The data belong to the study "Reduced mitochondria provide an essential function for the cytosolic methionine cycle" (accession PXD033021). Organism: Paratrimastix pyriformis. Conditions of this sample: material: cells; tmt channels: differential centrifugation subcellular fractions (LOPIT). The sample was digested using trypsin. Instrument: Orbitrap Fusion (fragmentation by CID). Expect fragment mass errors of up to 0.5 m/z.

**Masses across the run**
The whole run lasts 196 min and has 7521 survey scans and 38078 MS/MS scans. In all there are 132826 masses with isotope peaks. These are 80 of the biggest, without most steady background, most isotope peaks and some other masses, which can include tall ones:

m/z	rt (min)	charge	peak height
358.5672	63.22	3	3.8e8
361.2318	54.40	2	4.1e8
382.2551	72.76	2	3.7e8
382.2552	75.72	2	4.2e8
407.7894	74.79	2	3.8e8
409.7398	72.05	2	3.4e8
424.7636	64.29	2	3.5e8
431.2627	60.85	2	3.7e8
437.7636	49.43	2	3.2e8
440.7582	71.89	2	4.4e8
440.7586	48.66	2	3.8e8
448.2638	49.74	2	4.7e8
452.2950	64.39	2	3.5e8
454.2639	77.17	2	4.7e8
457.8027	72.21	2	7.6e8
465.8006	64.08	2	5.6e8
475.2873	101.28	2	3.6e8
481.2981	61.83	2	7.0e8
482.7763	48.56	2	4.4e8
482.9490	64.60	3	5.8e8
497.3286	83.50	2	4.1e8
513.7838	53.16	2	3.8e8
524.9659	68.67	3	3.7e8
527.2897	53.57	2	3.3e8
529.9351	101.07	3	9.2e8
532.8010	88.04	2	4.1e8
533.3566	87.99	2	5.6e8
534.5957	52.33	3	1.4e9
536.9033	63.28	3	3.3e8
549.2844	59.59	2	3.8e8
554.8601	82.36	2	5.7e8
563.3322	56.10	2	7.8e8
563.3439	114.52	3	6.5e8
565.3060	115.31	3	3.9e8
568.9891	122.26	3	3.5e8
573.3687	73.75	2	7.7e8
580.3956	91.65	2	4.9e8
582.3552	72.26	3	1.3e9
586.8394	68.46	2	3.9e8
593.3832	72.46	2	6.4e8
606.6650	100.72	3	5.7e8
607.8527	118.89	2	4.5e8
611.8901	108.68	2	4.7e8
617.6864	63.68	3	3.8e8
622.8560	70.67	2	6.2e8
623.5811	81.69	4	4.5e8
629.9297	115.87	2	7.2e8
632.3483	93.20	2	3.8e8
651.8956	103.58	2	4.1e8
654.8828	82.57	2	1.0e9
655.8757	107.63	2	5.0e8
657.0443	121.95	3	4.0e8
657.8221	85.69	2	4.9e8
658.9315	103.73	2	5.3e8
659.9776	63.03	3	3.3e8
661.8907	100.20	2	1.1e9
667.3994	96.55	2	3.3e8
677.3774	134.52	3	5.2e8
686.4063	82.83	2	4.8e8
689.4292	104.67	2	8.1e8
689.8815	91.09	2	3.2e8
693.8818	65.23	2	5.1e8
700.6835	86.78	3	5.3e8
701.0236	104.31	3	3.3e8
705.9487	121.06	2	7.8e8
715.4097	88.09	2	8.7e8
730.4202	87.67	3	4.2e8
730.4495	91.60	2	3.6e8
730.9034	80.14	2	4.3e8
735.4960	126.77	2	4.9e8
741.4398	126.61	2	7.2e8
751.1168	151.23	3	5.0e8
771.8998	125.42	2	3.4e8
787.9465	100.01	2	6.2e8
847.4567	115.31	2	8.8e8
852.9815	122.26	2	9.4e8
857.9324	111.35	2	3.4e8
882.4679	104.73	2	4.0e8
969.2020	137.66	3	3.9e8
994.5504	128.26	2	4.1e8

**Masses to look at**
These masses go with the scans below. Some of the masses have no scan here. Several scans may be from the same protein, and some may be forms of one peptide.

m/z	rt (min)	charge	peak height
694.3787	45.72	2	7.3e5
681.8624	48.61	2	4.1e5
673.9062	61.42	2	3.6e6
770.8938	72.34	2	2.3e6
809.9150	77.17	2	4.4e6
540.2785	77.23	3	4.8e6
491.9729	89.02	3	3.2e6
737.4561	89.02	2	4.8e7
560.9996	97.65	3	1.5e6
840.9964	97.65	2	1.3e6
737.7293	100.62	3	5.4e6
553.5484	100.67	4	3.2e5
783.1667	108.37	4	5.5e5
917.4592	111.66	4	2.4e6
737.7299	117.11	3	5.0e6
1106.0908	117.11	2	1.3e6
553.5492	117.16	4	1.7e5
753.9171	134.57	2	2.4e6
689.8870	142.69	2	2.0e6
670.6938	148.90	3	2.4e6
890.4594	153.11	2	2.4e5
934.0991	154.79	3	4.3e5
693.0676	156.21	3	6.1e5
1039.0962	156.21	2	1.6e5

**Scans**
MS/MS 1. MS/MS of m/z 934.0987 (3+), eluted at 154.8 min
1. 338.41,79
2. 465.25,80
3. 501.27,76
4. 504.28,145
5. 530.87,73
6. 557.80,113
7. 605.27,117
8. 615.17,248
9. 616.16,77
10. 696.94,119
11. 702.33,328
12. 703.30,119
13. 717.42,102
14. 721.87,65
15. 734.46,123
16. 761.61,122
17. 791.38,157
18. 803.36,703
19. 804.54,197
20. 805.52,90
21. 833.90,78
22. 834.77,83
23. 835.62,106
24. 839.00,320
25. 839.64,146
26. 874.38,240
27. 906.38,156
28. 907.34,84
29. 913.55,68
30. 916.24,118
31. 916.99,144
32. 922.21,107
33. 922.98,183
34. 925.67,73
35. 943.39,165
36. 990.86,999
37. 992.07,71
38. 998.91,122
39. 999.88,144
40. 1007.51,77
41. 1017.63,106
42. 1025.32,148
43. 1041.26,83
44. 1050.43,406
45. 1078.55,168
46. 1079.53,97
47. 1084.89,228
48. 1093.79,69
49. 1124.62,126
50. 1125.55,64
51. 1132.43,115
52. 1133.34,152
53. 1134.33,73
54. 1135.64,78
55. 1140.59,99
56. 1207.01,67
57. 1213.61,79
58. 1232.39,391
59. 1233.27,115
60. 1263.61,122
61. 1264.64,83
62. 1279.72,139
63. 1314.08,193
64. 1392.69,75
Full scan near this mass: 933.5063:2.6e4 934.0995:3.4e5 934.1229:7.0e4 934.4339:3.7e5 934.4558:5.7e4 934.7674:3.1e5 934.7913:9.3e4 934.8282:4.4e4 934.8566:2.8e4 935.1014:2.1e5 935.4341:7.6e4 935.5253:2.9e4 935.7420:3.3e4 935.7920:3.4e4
Marked peaks: 501.27 is y3 | 615.17 is y4 | 702.33 is y5 | 803.36 is y6 | 1017.63 is y8 | 1132.43 is y9 | 1279.72 is y10 | 605.27 is b3 | 791.38 is b4 | 906.38 is b5 | 1007.51 is b6 | 504.28 is b6 2+ | 1078.55 is b7 | 1135.64 is b8 | 1263.61 is b9 | 1392.69 is b10 | 696.94 is b10 2+ | 761.61 is b11 2+ | 834.77 is b12 2+ | 943.39 is b14 2+ | 1050.43 is b16 2+ | 1093.79 is b17 2+ | 1232.39 is b19 2+ | 1314.08 is b20 2+ | 616.16 is y4 isotope | 703.30 is y5 isotope | 804.54 is y6 isotope | 907.34 is b5 isotope | 1079.53 is b7 isotope | 1264.64 is b9 isotope
Sequences that fit:
1. [TMT6plex]-MMLWDTAGQEEFDTITSNYYR (very high)
Source protein: Ras-related protein Rab-23 (PAPYR_172, A0ABQ8UZG0)

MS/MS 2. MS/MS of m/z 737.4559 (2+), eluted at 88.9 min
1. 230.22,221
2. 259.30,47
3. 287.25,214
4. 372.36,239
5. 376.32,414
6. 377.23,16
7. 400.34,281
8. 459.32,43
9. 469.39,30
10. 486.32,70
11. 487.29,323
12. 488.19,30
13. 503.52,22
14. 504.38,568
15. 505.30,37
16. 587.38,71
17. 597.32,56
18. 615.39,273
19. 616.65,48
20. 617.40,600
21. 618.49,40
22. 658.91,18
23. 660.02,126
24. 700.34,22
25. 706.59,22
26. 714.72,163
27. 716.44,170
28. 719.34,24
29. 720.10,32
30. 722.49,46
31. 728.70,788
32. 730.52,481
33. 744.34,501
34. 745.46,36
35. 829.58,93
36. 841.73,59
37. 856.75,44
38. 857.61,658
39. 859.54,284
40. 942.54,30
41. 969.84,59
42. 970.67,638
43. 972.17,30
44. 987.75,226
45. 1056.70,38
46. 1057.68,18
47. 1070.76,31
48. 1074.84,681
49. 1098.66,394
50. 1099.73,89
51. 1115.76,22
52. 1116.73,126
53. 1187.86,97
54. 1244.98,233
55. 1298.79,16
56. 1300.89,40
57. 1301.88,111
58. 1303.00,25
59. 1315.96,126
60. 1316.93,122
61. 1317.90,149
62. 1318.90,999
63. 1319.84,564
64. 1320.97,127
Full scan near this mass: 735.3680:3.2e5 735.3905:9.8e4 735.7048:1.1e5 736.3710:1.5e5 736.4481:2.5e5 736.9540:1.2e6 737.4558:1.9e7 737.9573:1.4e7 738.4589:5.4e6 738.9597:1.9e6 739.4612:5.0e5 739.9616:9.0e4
Marked peaks: 376.32 is y1 | 504.38 is y2 | 617.40 is y3 | 730.52 is y4 | 859.54 is y5 | 987.75 is y6 | 1074.84 is y7 | 1187.86 is y8 | 287.25 is b1 | 400.34 is b2 | 487.29 is b3 | 615.39 is b4 | 744.34 is b5 | 857.61 is b6 | 970.67 is b7 | 1098.66 is b8 | 486.32 is y2-H2O | 1056.70 is y7-H2O | 469.39 is b3-H2O | 597.32 is b4-H2O | 259.30 is a1 | 372.36 is a2 | 459.32 is a3 | 587.38 is a4 | 716.44 is a5 | 829.58 is a6 | 942.54 is a7 | 1070.76 is a8 | 728.70 is p-H2O 2+ | 377.23 is y1 isotope | 488.19 is b3 isotope | 505.30 is y2 isotope | 618.49 is y3 isotope | 745.46 is b5 isotope | 1099.73 is b8 isotope
Sequences that fit:
1. [TMT6plex]-GISQEIIQK[TMT6plex] (very high)
Source protein: Pre-mRNA-processing factor 19 (PAPYR_1961, A0ABQ8UQH0)

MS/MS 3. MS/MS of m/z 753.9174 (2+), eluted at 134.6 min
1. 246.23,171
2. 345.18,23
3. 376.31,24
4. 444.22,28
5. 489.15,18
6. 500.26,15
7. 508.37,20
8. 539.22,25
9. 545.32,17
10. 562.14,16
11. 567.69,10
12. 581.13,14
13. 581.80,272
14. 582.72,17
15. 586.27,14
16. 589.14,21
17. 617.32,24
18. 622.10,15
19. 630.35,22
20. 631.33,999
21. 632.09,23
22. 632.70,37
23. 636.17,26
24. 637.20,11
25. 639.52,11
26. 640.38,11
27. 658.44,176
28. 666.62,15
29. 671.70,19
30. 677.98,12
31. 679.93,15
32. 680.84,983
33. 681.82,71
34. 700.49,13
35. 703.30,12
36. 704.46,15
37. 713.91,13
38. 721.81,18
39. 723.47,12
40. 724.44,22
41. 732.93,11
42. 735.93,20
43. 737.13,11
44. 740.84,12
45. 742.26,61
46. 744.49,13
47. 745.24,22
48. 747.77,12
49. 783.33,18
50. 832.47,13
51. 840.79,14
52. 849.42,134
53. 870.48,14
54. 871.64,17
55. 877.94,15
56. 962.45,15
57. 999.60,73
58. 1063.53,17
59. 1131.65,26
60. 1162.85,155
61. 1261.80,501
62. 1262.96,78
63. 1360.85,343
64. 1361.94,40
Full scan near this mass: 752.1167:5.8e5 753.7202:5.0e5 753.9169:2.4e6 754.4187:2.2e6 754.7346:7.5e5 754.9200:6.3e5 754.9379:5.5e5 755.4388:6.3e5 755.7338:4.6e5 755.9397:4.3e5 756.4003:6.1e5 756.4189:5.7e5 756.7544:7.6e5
Marked peaks: 246.23 is y2 | 345.18 is y3 | 849.42 is y7 | 444.22 is b2 | 658.44 is b4 | 999.60 is b7 | 1162.85 is b8 | 1261.80 is b9 | 1360.85 is b10 | 630.35 is a4 | 745.24 is p-H2O 2+ | 1262.96 is b9 isotope | 1361.94 is b10 isotope
Sequences that fit:
1. [TMT6plex]-TITLPDEYVVQ (very high)
Source protein: Pre-mRNA-processing factor 19 (PAPYR_1961, A0ABQ8UQH0)

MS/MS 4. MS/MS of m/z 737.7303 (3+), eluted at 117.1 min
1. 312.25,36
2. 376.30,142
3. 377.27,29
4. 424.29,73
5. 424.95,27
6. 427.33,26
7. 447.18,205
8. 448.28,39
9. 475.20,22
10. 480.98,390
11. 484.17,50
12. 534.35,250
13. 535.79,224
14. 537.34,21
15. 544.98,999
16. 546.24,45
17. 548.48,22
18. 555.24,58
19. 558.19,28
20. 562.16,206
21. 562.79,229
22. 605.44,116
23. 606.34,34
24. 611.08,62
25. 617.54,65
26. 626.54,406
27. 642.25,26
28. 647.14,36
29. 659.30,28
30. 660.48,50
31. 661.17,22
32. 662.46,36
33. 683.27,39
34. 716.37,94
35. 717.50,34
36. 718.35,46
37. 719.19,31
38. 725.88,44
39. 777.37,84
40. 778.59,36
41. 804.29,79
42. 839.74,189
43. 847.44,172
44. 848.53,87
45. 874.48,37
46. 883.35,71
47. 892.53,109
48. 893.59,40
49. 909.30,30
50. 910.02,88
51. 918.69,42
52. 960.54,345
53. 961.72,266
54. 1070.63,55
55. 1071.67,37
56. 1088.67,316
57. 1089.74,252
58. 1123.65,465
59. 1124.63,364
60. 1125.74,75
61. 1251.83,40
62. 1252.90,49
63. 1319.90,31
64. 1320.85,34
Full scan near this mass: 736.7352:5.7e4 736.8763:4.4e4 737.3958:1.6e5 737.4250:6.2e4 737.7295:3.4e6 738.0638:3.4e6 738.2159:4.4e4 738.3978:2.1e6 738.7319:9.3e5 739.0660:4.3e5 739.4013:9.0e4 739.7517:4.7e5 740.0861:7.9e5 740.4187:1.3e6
Marked peaks: 376.30 is y1 | 534.35 is y3 | 605.44 is y4 | 662.46 is y5 | 892.53 is y7 | 1088.67 is y9 | 544.98 is y9 2+ | 626.54 is y10 2+ | 659.30 is b5 | 716.37 is b6 | 847.44 is b7 | 960.54 is b8 | 480.98 is b8 2+ | 1123.65 is b9 | 562.79 is b9 2+ | 660.48 is b11 2+ | 839.74 is b15 2+ | 535.79 is y9-H2O 2+ | 427.33 is b3-H2O | 447.18 is y2 or y7 2+ | 777.37 is y6 or y13 2+ | 377.27 is y1 isotope | 606.34 is y4 isotope | 717.50 is b6 isotope | 848.53 is b7 isotope | 893.59 is y7 isotope | 961.72 is b8 isotope | 1089.74 is y9 isotope | 1124.63 is b9 isotope
Sequences that fit:
1. [TMT6plex]-ASGITGMIYPVDN[Deamidated]GASAK[TMT6plex] (very high)
Source protein: Oxidoreductase (PAPYR_10855, A0ABQ8U529)

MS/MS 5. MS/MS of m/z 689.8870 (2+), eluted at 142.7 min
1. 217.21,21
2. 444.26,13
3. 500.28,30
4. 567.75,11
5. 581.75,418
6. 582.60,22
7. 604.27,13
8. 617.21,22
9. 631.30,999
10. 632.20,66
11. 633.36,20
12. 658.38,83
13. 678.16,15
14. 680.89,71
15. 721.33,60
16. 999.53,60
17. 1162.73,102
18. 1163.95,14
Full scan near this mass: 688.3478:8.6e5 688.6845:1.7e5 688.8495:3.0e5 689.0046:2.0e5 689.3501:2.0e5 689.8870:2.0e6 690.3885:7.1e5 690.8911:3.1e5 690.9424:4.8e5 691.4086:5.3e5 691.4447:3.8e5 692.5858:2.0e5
Against scan 3, this peptide measures about 128.06 Da lighter. Recurring here: scan 3's b2, b4, b7 and b8. Moved by the same mass: scan 3's y3 to 217.21 (y2 here), y7 to 721.33 (y6 here).
Marked peaks: 217.21 is y2 | 721.33 is y6 | 444.26 is b2 | 658.38 is b4 | 999.53 is b7 | 1162.73 is b8 | 680.89 is p-H2O 2+
Sequences that fit:
1. [TMT6plex]-TITLPDEYVV (high)
Source protein: Pre-mRNA-processing factor 19 (PAPYR_1961, A0ABQ8UQH0)

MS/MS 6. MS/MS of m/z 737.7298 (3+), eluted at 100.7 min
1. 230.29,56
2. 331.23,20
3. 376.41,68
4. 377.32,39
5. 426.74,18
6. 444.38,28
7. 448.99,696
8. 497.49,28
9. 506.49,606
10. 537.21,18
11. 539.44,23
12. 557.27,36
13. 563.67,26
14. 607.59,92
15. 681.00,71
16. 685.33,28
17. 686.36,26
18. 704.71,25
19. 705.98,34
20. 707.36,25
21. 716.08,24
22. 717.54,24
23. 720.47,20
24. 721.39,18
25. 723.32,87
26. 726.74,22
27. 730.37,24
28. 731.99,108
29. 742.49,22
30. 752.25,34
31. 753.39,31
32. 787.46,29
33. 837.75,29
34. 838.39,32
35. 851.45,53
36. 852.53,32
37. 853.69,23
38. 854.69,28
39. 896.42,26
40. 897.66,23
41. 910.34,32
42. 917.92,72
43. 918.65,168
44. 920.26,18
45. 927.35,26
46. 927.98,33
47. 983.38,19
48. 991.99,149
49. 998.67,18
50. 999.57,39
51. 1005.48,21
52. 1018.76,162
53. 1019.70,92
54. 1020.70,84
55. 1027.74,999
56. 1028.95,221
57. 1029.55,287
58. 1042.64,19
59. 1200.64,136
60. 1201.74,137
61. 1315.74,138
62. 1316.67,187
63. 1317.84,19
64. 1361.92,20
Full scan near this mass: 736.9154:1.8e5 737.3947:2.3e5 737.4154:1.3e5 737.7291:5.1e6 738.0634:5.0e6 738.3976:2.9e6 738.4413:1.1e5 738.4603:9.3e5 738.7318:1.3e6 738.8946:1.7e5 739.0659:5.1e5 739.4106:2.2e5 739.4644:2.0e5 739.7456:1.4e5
Marked peaks: 376.41 is y1 | 448.99 is y3 2+ | 506.49 is y4 2+ | 607.59 is y6 2+ | 681.00 is y7 2+ | 787.46 is y9 2+ | 752.25 is b4 | 851.45 is b5 | 998.67 is b6 | 1200.64 is b8 | 1315.74 is b9 | 731.99 is p-H2O 3+ | 852.53 is b5 isotope
Sequences that fit:
1. [TMT6plex]-FC[Carbamidomethyl]TNVFSDDYK[TMT6plex]K[TMT6plex] (very high)
Source protein: Ras-related protein Rab-23 (PAPYR_172, A0ABQ8UZG0)

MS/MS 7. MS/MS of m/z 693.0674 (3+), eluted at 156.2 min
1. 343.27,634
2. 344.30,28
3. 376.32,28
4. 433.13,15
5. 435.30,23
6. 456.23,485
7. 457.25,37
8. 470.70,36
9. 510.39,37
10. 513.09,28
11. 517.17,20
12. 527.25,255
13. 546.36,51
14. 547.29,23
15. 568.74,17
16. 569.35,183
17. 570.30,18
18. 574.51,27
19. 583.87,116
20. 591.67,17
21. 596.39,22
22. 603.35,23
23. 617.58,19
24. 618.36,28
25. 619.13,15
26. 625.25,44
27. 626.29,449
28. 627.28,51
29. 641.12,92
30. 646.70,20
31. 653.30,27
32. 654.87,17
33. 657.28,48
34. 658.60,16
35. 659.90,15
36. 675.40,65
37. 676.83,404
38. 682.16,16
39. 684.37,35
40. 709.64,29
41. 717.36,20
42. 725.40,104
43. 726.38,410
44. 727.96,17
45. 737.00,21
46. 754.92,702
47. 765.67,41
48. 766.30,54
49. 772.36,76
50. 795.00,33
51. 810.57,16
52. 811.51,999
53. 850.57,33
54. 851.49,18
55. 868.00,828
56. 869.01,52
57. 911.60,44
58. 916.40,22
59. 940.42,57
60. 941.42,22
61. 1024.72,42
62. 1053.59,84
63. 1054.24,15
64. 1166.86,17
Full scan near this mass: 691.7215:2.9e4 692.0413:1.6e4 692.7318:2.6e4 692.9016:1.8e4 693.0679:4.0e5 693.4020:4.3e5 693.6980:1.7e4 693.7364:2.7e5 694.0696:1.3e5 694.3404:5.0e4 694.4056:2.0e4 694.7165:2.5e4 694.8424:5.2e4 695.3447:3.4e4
Marked peaks: 343.27 is y3 | 569.35 is y5 | 626.29 is y6 | 725.40 is y7 | 911.60 is y9 | 1024.72 is y10 | 653.30 is y13 2+ | 657.28 is b4 | 772.36 is b5 | 940.42 is b7 | 1053.59 is b8 | 583.87 is b9 2+ | 641.12 is b10 2+ | 676.83 is b11 2+ | 726.38 is b12 2+ | 754.92 is b13 2+ | 811.51 is b14 2+ | 456.23 is y4 or y9 2+ | 527.25 is b3-NH3 or b8 2+ | 570.30 is y5 isotope | 627.28 is y6 isotope | 941.42 is b7 isotope
Sequences that fit:
1. [TMT6plex]-NEAIDPAILDAVGLLPAR (very high)
Source protein: FPL domain-containing protein (PAPYR_1333, A0ABQ8UUV5)

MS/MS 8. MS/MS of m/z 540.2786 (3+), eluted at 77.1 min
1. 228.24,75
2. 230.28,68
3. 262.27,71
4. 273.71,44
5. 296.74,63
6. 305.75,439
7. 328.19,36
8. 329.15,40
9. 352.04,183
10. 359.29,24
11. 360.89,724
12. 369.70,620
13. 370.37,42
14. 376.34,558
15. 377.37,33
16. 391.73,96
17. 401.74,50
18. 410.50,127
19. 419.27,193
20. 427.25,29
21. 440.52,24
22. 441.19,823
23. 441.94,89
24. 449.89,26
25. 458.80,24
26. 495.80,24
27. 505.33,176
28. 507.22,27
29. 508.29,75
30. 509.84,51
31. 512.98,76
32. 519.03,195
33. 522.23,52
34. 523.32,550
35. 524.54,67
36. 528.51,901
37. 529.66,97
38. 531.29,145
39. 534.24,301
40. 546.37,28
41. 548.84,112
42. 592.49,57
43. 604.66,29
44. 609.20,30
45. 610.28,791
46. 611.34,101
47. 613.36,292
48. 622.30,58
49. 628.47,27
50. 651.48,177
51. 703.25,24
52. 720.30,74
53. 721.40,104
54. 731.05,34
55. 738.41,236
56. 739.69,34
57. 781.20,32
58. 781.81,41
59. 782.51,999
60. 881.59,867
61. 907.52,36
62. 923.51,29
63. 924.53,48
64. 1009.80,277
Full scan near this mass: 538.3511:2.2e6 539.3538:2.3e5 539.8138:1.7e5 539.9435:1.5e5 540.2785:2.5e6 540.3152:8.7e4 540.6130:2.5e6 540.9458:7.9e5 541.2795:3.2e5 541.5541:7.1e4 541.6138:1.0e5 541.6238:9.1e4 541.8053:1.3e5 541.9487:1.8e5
Marked peaks: 376.34 is y1 | 523.32 is y2 | 610.28 is y3 | 305.75 is y3 2+ | 738.41 is y4 | 369.70 is y4 2+ | 419.27 is y5 2+ | 522.23 is b2 | 651.48 is b3 | 782.51 is b4 | 391.73 is b4 2+ | 881.59 is b5 | 441.19 is b5 2+ | 1009.80 is b6 | 548.84 is b7 2+ | 592.49 is y3-H2O | 721.40 is y4-NH3 | 410.50 is y5-H2O 2+ | 613.36 is b8-H2O 2+ | 505.33 is b6 2+ or y2-H2O | 377.37 is y1 isotope | 611.34 is y3 isotope
Sequences that fit:
1. [TMT6plex]-YEEMVQSM[Oxidation]K[TMT6plex] (very high)
Source protein: 14-3-3 protein epsilon (PAPYR_2795, A0ABQ8UP39)

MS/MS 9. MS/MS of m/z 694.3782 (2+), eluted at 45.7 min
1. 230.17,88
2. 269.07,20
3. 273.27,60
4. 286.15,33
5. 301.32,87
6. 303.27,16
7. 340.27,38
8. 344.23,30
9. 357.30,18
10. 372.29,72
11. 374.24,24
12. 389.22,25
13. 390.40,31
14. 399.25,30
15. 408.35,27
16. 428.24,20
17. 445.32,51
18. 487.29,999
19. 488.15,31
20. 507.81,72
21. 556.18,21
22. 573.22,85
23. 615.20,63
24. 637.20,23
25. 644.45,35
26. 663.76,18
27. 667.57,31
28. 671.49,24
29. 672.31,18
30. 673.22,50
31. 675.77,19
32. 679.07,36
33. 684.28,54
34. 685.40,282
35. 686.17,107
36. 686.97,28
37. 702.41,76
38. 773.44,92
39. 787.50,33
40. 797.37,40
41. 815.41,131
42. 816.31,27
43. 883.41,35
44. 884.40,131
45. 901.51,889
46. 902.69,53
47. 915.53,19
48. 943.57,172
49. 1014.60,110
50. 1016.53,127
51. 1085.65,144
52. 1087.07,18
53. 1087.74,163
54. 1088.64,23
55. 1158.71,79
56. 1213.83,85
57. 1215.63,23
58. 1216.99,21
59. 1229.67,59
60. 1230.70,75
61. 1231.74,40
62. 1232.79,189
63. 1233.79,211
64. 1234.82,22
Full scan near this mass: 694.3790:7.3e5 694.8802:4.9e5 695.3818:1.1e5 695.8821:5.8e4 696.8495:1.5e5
Marked peaks: 303.27 is y2 | 374.24 is y3 | 445.32 is y4 | 573.22 is y5 | 773.44 is y7 | 901.51 is y8 | 1016.53 is y9 | 1087.74 is y10 | 301.32 is b1 | 372.29 is b2 | 487.29 is b3 | 702.41 is b5 | 815.41 is b6 | 943.57 is b7 | 1014.60 is b8 | 1085.65 is b9 | 1213.83 is b10 | 286.15 is y2-NH3 | 428.24 is y4-NH3 | 883.41 is y8-H2O | 884.40 is y8-NH3 | 797.37 is b6-H2O | 273.27 is a1 | 787.50 is a6 | 488.15 is b3 isotope | 816.31 is b6 isotope | 902.69 is y8 isotope | 1088.64 is y10 isotope
Sequences that fit:
1. [TMT6plex]-AADQSIQAAQR (very high)
Source protein: Uncharacterized protein (PAPYR_10202, A0ABQ8U890)

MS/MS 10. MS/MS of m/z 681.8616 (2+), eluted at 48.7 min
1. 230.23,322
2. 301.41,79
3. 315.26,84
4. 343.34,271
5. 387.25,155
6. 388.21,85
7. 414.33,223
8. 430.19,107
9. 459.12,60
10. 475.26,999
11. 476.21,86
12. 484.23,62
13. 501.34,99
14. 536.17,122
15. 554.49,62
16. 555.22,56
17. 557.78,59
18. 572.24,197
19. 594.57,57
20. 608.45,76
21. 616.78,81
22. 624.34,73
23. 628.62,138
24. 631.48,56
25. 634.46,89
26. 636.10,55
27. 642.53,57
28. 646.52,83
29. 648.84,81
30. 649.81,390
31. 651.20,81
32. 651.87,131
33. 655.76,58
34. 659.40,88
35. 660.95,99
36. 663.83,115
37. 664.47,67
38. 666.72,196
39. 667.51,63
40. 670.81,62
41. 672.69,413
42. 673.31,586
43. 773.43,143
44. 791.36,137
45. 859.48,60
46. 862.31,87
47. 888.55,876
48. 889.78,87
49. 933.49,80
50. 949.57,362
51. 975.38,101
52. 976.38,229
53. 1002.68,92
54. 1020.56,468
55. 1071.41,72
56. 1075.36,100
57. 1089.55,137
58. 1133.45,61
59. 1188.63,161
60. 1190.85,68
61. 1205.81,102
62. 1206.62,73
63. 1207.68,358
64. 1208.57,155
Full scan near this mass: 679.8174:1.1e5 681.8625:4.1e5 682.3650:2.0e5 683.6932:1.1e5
Marked peaks: 475.26 is y4 | 791.36 is y7 | 862.31 is y8 | 949.57 is y9 | 1020.56 is y10 | 343.34 is b1 | 414.33 is b2 | 501.34 is b3 | 659.40 is b5 | 773.43 is b6 | 888.55 is b7 | 1002.68 is b8 | 1089.55 is b9 | 1188.63 is b10 | 554.49 is b4-H2O | 1071.41 is b9-H2O | 315.26 is a1 | 631.48 is a5 | 572.24 is b4 or y5-H2O | 673.31 is p-H2O 2+ | 476.21 is y4 isotope
Sequences that fit:
1. [TMT6plex]-LASASNDNSVR (very high)
Source protein: Pre-mRNA-processing factor 19 (PAPYR_1961, A0ABQ8UQH0)

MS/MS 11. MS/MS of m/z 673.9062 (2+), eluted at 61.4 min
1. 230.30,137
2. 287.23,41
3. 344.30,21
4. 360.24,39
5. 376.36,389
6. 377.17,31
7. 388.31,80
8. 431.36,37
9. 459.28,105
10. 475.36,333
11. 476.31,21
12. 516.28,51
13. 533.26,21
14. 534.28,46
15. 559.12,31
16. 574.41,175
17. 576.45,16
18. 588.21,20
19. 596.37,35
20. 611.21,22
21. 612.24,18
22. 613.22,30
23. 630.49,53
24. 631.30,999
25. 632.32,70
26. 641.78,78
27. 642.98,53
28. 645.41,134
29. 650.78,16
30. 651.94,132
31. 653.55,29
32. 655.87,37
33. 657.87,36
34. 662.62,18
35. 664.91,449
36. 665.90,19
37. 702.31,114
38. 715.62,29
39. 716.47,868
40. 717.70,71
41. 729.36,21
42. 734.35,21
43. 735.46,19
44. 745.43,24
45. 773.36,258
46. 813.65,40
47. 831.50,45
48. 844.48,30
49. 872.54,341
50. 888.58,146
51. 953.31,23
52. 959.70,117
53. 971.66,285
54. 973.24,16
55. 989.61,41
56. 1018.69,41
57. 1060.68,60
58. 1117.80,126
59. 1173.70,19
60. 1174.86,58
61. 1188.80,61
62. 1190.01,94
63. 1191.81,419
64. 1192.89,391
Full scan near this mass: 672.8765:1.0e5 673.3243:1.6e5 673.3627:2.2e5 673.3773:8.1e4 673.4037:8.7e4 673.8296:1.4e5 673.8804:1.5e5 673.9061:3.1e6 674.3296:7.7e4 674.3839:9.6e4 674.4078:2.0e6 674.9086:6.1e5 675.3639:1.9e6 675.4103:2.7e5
Marked peaks: 376.36 is y1 | 475.36 is y2 | 574.41 is y3 | 645.41 is y4 | 716.47 is y5 | 831.50 is y6 | 888.58 is y7 | 959.70 is y8 | 1060.68 is y9 | 287.23 is b1 | 388.31 is b2 | 459.28 is b3 | 516.28 is b4 | 631.30 is b5 | 702.31 is b6 | 773.36 is b7 | 872.54 is b8 | 971.66 is b9 | 813.65 is y6-H2O | 613.22 is b5-H2O | 360.24 is a2 | 431.36 is a3 | 745.43 is a7 | 844.48 is a8 | 664.91 is p-H2O 2+ | 377.17 is y1 isotope | 476.31 is y2 isotope | 632.32 is b5 isotope
Sequences that fit:
1. [TMT6plex]-GTAGDAAVVK[TMT6plex] (very high)
Source protein: Pre-mRNA-processing factor 19 (PAPYR_1961, A0ABQ8UQH0)

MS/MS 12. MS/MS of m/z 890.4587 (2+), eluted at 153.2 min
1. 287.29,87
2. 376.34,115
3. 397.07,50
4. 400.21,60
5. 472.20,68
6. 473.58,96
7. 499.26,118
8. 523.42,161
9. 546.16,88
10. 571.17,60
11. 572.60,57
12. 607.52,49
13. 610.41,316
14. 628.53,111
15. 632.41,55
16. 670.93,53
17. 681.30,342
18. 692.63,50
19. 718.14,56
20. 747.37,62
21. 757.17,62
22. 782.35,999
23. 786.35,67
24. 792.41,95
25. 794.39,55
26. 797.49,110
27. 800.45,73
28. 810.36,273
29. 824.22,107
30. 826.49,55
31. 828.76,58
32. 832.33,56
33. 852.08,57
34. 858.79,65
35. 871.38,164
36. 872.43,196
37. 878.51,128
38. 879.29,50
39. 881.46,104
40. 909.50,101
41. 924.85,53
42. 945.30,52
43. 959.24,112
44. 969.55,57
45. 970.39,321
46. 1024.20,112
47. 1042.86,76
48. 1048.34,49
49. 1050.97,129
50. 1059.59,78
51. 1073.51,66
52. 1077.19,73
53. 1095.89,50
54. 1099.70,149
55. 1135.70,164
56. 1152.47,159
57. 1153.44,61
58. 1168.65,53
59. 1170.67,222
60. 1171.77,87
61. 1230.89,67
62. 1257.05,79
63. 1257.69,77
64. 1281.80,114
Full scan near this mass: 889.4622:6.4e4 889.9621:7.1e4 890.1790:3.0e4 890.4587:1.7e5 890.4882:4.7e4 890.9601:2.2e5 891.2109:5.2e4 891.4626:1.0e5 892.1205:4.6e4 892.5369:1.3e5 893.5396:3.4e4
Marked peaks: 376.34 is y1 | 523.42 is y2 | 610.41 is y3 | 681.30 is y4 | 810.36 is y5 | 909.50 is y6 | 1281.80 is y9 | 747.37 is y11 2+ | 287.29 is b2 | 400.21 is b3 | 499.26 is b4 | 628.53 is b5 | 871.38 is b7 | 970.39 is b8 | 1099.70 is b9 | 1170.67 is b10 | 1257.69 is b11 | 792.41 is y5-H2O | 1135.70 is y8-NH3 | 1152.47 is y8 or b10-H2O | 881.46 is p-H2O 2+ | 1171.77 is b10 isotope
Sequences that fit:
1. [Acetyl]-MLLVEQDVEASM[Oxidation]K[TMT6plex] (very high)
Source protein: Ras-related protein Rab-23 (PAPYR_172, A0ABQ8UZG0)

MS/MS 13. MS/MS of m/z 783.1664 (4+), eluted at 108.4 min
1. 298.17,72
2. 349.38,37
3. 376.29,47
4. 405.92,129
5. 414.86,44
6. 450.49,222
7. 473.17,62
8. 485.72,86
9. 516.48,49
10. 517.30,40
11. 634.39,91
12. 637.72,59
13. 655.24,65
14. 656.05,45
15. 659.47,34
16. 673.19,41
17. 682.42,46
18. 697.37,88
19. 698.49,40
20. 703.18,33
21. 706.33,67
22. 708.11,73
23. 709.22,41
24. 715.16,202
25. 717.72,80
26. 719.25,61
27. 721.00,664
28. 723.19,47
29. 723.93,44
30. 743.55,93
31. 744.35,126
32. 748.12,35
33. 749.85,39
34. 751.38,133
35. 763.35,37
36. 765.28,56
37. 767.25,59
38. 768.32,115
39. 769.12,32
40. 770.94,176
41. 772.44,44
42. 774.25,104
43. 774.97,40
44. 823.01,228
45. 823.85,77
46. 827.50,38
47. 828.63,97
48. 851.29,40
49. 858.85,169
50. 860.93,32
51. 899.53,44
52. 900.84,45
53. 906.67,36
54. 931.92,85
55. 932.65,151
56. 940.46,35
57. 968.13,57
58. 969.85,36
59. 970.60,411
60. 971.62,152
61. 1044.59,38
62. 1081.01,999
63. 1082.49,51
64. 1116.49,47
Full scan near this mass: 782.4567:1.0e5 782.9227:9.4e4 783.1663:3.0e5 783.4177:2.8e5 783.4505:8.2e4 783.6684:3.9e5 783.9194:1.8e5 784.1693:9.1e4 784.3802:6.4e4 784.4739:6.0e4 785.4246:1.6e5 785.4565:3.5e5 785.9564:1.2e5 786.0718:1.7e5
Marked peaks: 376.29 is y1 | 823.01 is y12 2+ | 858.85 is y13 2+ | 931.92 is y14 2+ | 1081.01 is y17 2+ | 721.00 is y17 3+ | 744.35 is y18 3+ | 768.32 is y19 3+ | 828.63 is b6 | 899.53 is b7 | 450.49 is b7 2+ | 970.60 is b8 | 634.39 is b11 2+ | 708.11 is b12 2+ | 743.55 is b13 2+ | 697.37 is b5-H2O | 698.49 is b5-H2O isotope | 971.62 is b8 isotope
Sequences that fit:
1. [TMT6plex]-TVSPTLAAPEAFAAYTC[Carbamidomethyl]TSTHPLHK[TMT6plex] (very high)
Source protein: Pre-mRNA-processing factor 19 (PAPYR_1961, A0ABQ8UQH0)

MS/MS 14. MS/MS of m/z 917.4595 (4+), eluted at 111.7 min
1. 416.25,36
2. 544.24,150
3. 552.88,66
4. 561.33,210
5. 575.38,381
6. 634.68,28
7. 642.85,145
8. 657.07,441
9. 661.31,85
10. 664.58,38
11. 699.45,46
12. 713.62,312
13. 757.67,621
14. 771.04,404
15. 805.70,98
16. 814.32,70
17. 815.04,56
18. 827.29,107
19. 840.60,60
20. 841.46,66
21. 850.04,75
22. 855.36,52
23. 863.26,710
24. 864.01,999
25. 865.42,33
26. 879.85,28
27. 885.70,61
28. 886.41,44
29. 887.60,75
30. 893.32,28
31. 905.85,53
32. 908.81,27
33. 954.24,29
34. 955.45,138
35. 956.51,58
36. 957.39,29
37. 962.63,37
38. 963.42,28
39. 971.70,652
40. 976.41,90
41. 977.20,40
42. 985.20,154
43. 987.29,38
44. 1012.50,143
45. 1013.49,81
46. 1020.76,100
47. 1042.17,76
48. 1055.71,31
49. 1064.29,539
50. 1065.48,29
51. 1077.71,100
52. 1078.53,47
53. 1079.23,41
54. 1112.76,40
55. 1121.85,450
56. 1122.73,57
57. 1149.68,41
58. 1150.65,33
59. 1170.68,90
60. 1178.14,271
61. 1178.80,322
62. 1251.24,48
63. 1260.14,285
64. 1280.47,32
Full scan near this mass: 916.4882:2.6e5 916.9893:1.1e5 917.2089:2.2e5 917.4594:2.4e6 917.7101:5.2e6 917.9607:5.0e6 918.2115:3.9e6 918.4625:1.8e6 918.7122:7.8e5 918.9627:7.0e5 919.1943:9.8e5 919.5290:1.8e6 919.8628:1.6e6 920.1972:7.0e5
Marked peaks: 661.31 is y3 | 887.60 is y5 | 757.67 is y10 2+ | 985.20 is y14 2+ | 1020.76 is y15 2+ | 1064.29 is y16 2+ | 1121.85 is y17 2+ | 1178.14 is y18 2+ | 416.25 is b2 | 544.24 is b3 | 827.29 is b5 | 955.45 is b6 | 1012.50 is b7 | 1149.68 is b8 | 575.38 is b8 2+ | 713.62 is b10 2+ | 771.04 is b11 2+ | 850.04 is b13 2+ | 971.70 is b15 2+ | 1077.71 is b17 2+ | 1170.68 is b18 2+ | 657.07 is b9 2+ or y14 3+ | 976.41 is y14-H2O 2+ or y14-NH3 2+ | 956.51 is b6 isotope | 1013.49 is b7 isotope | 1150.65 is b8 isotope
Sequences that fit:
1. [TMT6plex]-GEQPWQGHYIDSAQDPDWVANRPEWVK[TMT6plex] (very high)
Source protein: Oxidoreductase (PAPYR_10855, A0ABQ8U529)

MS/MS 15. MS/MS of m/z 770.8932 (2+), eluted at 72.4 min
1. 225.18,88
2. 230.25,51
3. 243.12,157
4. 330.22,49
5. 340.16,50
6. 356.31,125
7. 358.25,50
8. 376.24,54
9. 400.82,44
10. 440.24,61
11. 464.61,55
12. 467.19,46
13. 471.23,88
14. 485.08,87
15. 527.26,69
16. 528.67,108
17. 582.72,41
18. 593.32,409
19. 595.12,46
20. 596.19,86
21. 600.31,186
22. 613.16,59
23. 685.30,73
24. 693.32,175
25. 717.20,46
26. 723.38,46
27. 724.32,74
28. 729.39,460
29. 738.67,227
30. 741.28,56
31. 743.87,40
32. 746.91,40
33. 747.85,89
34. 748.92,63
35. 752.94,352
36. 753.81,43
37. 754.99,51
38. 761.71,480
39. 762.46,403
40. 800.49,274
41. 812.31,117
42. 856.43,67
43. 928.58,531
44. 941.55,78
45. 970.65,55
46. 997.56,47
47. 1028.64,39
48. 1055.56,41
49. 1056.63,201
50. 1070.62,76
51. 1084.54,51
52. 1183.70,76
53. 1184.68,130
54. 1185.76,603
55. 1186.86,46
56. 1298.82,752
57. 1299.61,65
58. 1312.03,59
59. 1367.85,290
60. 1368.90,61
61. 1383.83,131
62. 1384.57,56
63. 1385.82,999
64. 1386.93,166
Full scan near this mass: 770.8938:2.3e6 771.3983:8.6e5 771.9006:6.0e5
Marked peaks: 243.12 is y2 | 356.31 is y3 | 485.08 is y4 | 741.28 is y6 | 812.31 is y7 | 941.55 is y8 | 1070.62 is y9 | 1183.70 is y10 | 358.25 is b1 | 471.23 is b2 | 600.31 is b3 | 729.39 is b4 | 800.49 is b5 | 928.58 is b6 | 1056.63 is b7 | 1185.76 is b8 | 1298.82 is b9 | 1385.82 is b10 | 225.18 is y2-H2O | 467.19 is y4-H2O | 596.19 is y5-NH3 | 723.38 is y6-H2O | 724.32 is y6-NH3 | 1367.85 is b10-H2O | 330.22 is a1 | 1028.64 is a7 | 761.71 is p-H2O 2+ | 1186.86 is b8 isotope | 1368.90 is b10-H2O isotope | 1386.93 is b10 isotope
Sequences that fit:
1. [TMT6plex]-QLEEAQQELSH (very high)
Source protein: Pre-mRNA-processing factor 19 (PAPYR_1961, A0ABQ8UQH0)

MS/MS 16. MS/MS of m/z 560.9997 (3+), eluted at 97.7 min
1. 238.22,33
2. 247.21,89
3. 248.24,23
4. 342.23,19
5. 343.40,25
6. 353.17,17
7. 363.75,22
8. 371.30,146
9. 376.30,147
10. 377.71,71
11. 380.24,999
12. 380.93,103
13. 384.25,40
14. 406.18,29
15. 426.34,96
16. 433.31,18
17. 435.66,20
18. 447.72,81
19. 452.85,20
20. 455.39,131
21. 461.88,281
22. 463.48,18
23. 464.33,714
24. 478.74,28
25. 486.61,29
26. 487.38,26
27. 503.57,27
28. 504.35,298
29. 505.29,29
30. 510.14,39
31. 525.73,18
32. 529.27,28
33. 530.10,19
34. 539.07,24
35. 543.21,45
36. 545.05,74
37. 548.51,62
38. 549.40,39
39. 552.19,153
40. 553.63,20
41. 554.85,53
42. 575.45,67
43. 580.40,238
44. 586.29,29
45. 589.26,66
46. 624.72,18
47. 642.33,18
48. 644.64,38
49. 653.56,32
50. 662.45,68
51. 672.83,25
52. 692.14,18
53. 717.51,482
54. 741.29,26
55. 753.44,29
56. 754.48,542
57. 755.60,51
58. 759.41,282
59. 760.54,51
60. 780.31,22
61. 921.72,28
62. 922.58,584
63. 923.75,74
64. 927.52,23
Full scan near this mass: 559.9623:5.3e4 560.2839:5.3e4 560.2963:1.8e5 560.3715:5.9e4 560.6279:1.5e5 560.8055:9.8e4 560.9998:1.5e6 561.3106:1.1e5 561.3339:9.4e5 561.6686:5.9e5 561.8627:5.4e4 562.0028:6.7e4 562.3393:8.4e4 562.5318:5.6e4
Marked peaks: 376.30 is y1 | 504.35 is y2 | 575.45 is y3 | 662.45 is y4 | 759.41 is y5 | 380.24 is y5 2+ | 927.52 is y7 | 464.33 is y7 2+ | 548.51 is y9 2+ | 343.40 is b1 | 529.27 is b2 | 586.29 is b3 | 754.48 is b5 | 426.34 is b6 2+ | 922.58 is b7 | 461.88 is b7 2+ | 455.39 is y7-H2O 2+ | 580.40 is b10-H2O 2+ | 505.29 is y2 isotope | 755.60 is b5 isotope | 760.54 is y5 isotope | 923.75 is b7 isotope
Sequences that fit:
1. [TMT6plex]-LWGPAPAPSAQK[TMT6plex] (very high)
Source protein: Pre-mRNA-processing factor 19 (PAPYR_1961, A0ABQ8UQH0)

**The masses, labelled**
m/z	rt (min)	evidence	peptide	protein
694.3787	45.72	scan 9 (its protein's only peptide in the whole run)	[TMT6plex]-AADQSIQAAQR	Uncharacterized protein (A0ABQ8U890) (rests on one peptide)
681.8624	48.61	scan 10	[TMT6plex]-LASASNDNSVR	Pre-mRNA-processing factor 19 (A0ABQ8UQH0)
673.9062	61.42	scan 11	[TMT6plex]-GTAGDAAVVK[TMT6plex]	Pre-mRNA-processing factor 19 (A0ABQ8UQH0)
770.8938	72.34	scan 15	[TMT6plex]-QLEEAQQELSH	Pre-mRNA-processing factor 19 (A0ABQ8UQH0)
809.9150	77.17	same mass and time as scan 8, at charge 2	[TMT6plex]-YEEMVQSM[Oxidation]K[TMT6plex]	14-3-3 protein epsilon (A0ABQ8UP39)
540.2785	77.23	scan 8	[TMT6plex]-YEEMVQSM[Oxidation]K[TMT6plex]	14-3-3 protein epsilon (A0ABQ8UP39)
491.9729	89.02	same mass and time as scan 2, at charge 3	[TMT6plex]-GISQEIIQK[TMT6plex]	Pre-mRNA-processing factor 19 (A0ABQ8UQH0)
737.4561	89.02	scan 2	[TMT6plex]-GISQEIIQK[TMT6plex]	Pre-mRNA-processing factor 19 (A0ABQ8UQH0)
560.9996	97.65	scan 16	[TMT6plex]-LWGPAPAPSAQK[TMT6plex]	Pre-mRNA-processing factor 19 (A0ABQ8UQH0)
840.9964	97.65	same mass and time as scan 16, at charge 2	[TMT6plex]-LWGPAPAPSAQK[TMT6plex]	Pre-mRNA-processing factor 19 (A0ABQ8UQH0)
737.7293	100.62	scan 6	[TMT6plex]-FC[Carbamidomethyl]TNVFSDDYK[TMT6plex]K[TMT6plex]	Ras-related protein Rab-23 (A0ABQ8UZG0)
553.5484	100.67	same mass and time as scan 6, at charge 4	[TMT6plex]-FC[Carbamidomethyl]TNVFSDDYK[TMT6plex]K[TMT6plex]	Ras-related protein Rab-23 (A0ABQ8UZG0)
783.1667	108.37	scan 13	[TMT6plex]-TVSPTLAAPEAFAAYTC[Carbamidomethyl]TSTHPLHK[TMT6plex]	Pre-mRNA-processing factor 19 (A0ABQ8UQH0)
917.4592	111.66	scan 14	[TMT6plex]-GEQPWQGHYIDSAQDPDWVANRPEWVK[TMT6plex]	Oxidoreductase (A0ABQ8U529)
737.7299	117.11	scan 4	[TMT6plex]-ASGITGMIYPVDN[Deamidated]GASAK[TMT6plex]	Oxidoreductase (A0ABQ8U529)
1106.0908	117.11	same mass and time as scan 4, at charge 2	[TMT6plex]-ASGITGMIYPVDN[Deamidated]GASAK[TMT6plex]	Oxidoreductase (A0ABQ8U529)
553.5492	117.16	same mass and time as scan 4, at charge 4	[TMT6plex]-ASGITGMIYPVDN[Deamidated]GASAK[TMT6plex]	Oxidoreductase (A0ABQ8U529)
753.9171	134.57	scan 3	[TMT6plex]-TITLPDEYVVQ	Pre-mRNA-processing factor 19 (A0ABQ8UQH0)
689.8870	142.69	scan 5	[TMT6plex]-TITLPDEYVV	Pre-mRNA-processing factor 19 (A0ABQ8UQH0)
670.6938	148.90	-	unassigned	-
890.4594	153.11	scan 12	[Acetyl]-MLLVEQDVEASM[Oxidation]K[TMT6plex]	Ras-related protein Rab-23 (A0ABQ8UZG0)
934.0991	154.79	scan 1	[TMT6plex]-MMLWDTAGQEEFDTITSNYYR	Ras-related protein Rab-23 (A0ABQ8UZG0)
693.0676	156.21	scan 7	[TMT6plex]-NEAIDPAILDAVGLLPAR	FPL domain-containing protein (A0ABQ8UUV5)
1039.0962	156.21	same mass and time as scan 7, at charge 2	[TMT6plex]-NEAIDPAILDAVGLLPAR	FPL domain-containing protein (A0ABQ8UUV5)

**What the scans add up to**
- Scans 1, 6 and 12: 3 peptides of Ras-related protein Rab-23 (PAPYR_172, A0ABQ8UZG0). These scans cover residues 1-13, 31-42 and 64-84 of its 246 residues.
- Scans 2, 3, 5, 10, 11, 13, 15 and 16: 8 peptides of Pre-mRNA-processing factor 19 (PAPYR_1961, A0ABQ8UQH0). These scans cover residues 51-61, 122-130, 146-170, 322-331, 363-373, 389-399 and 461-472 of its 473 residues.
- Scans 4 and 14: 2 peptides of Oxidoreductase (PAPYR_10855, A0ABQ8U529). These scans cover residues 240-266 and 291-308 of its 308 residues.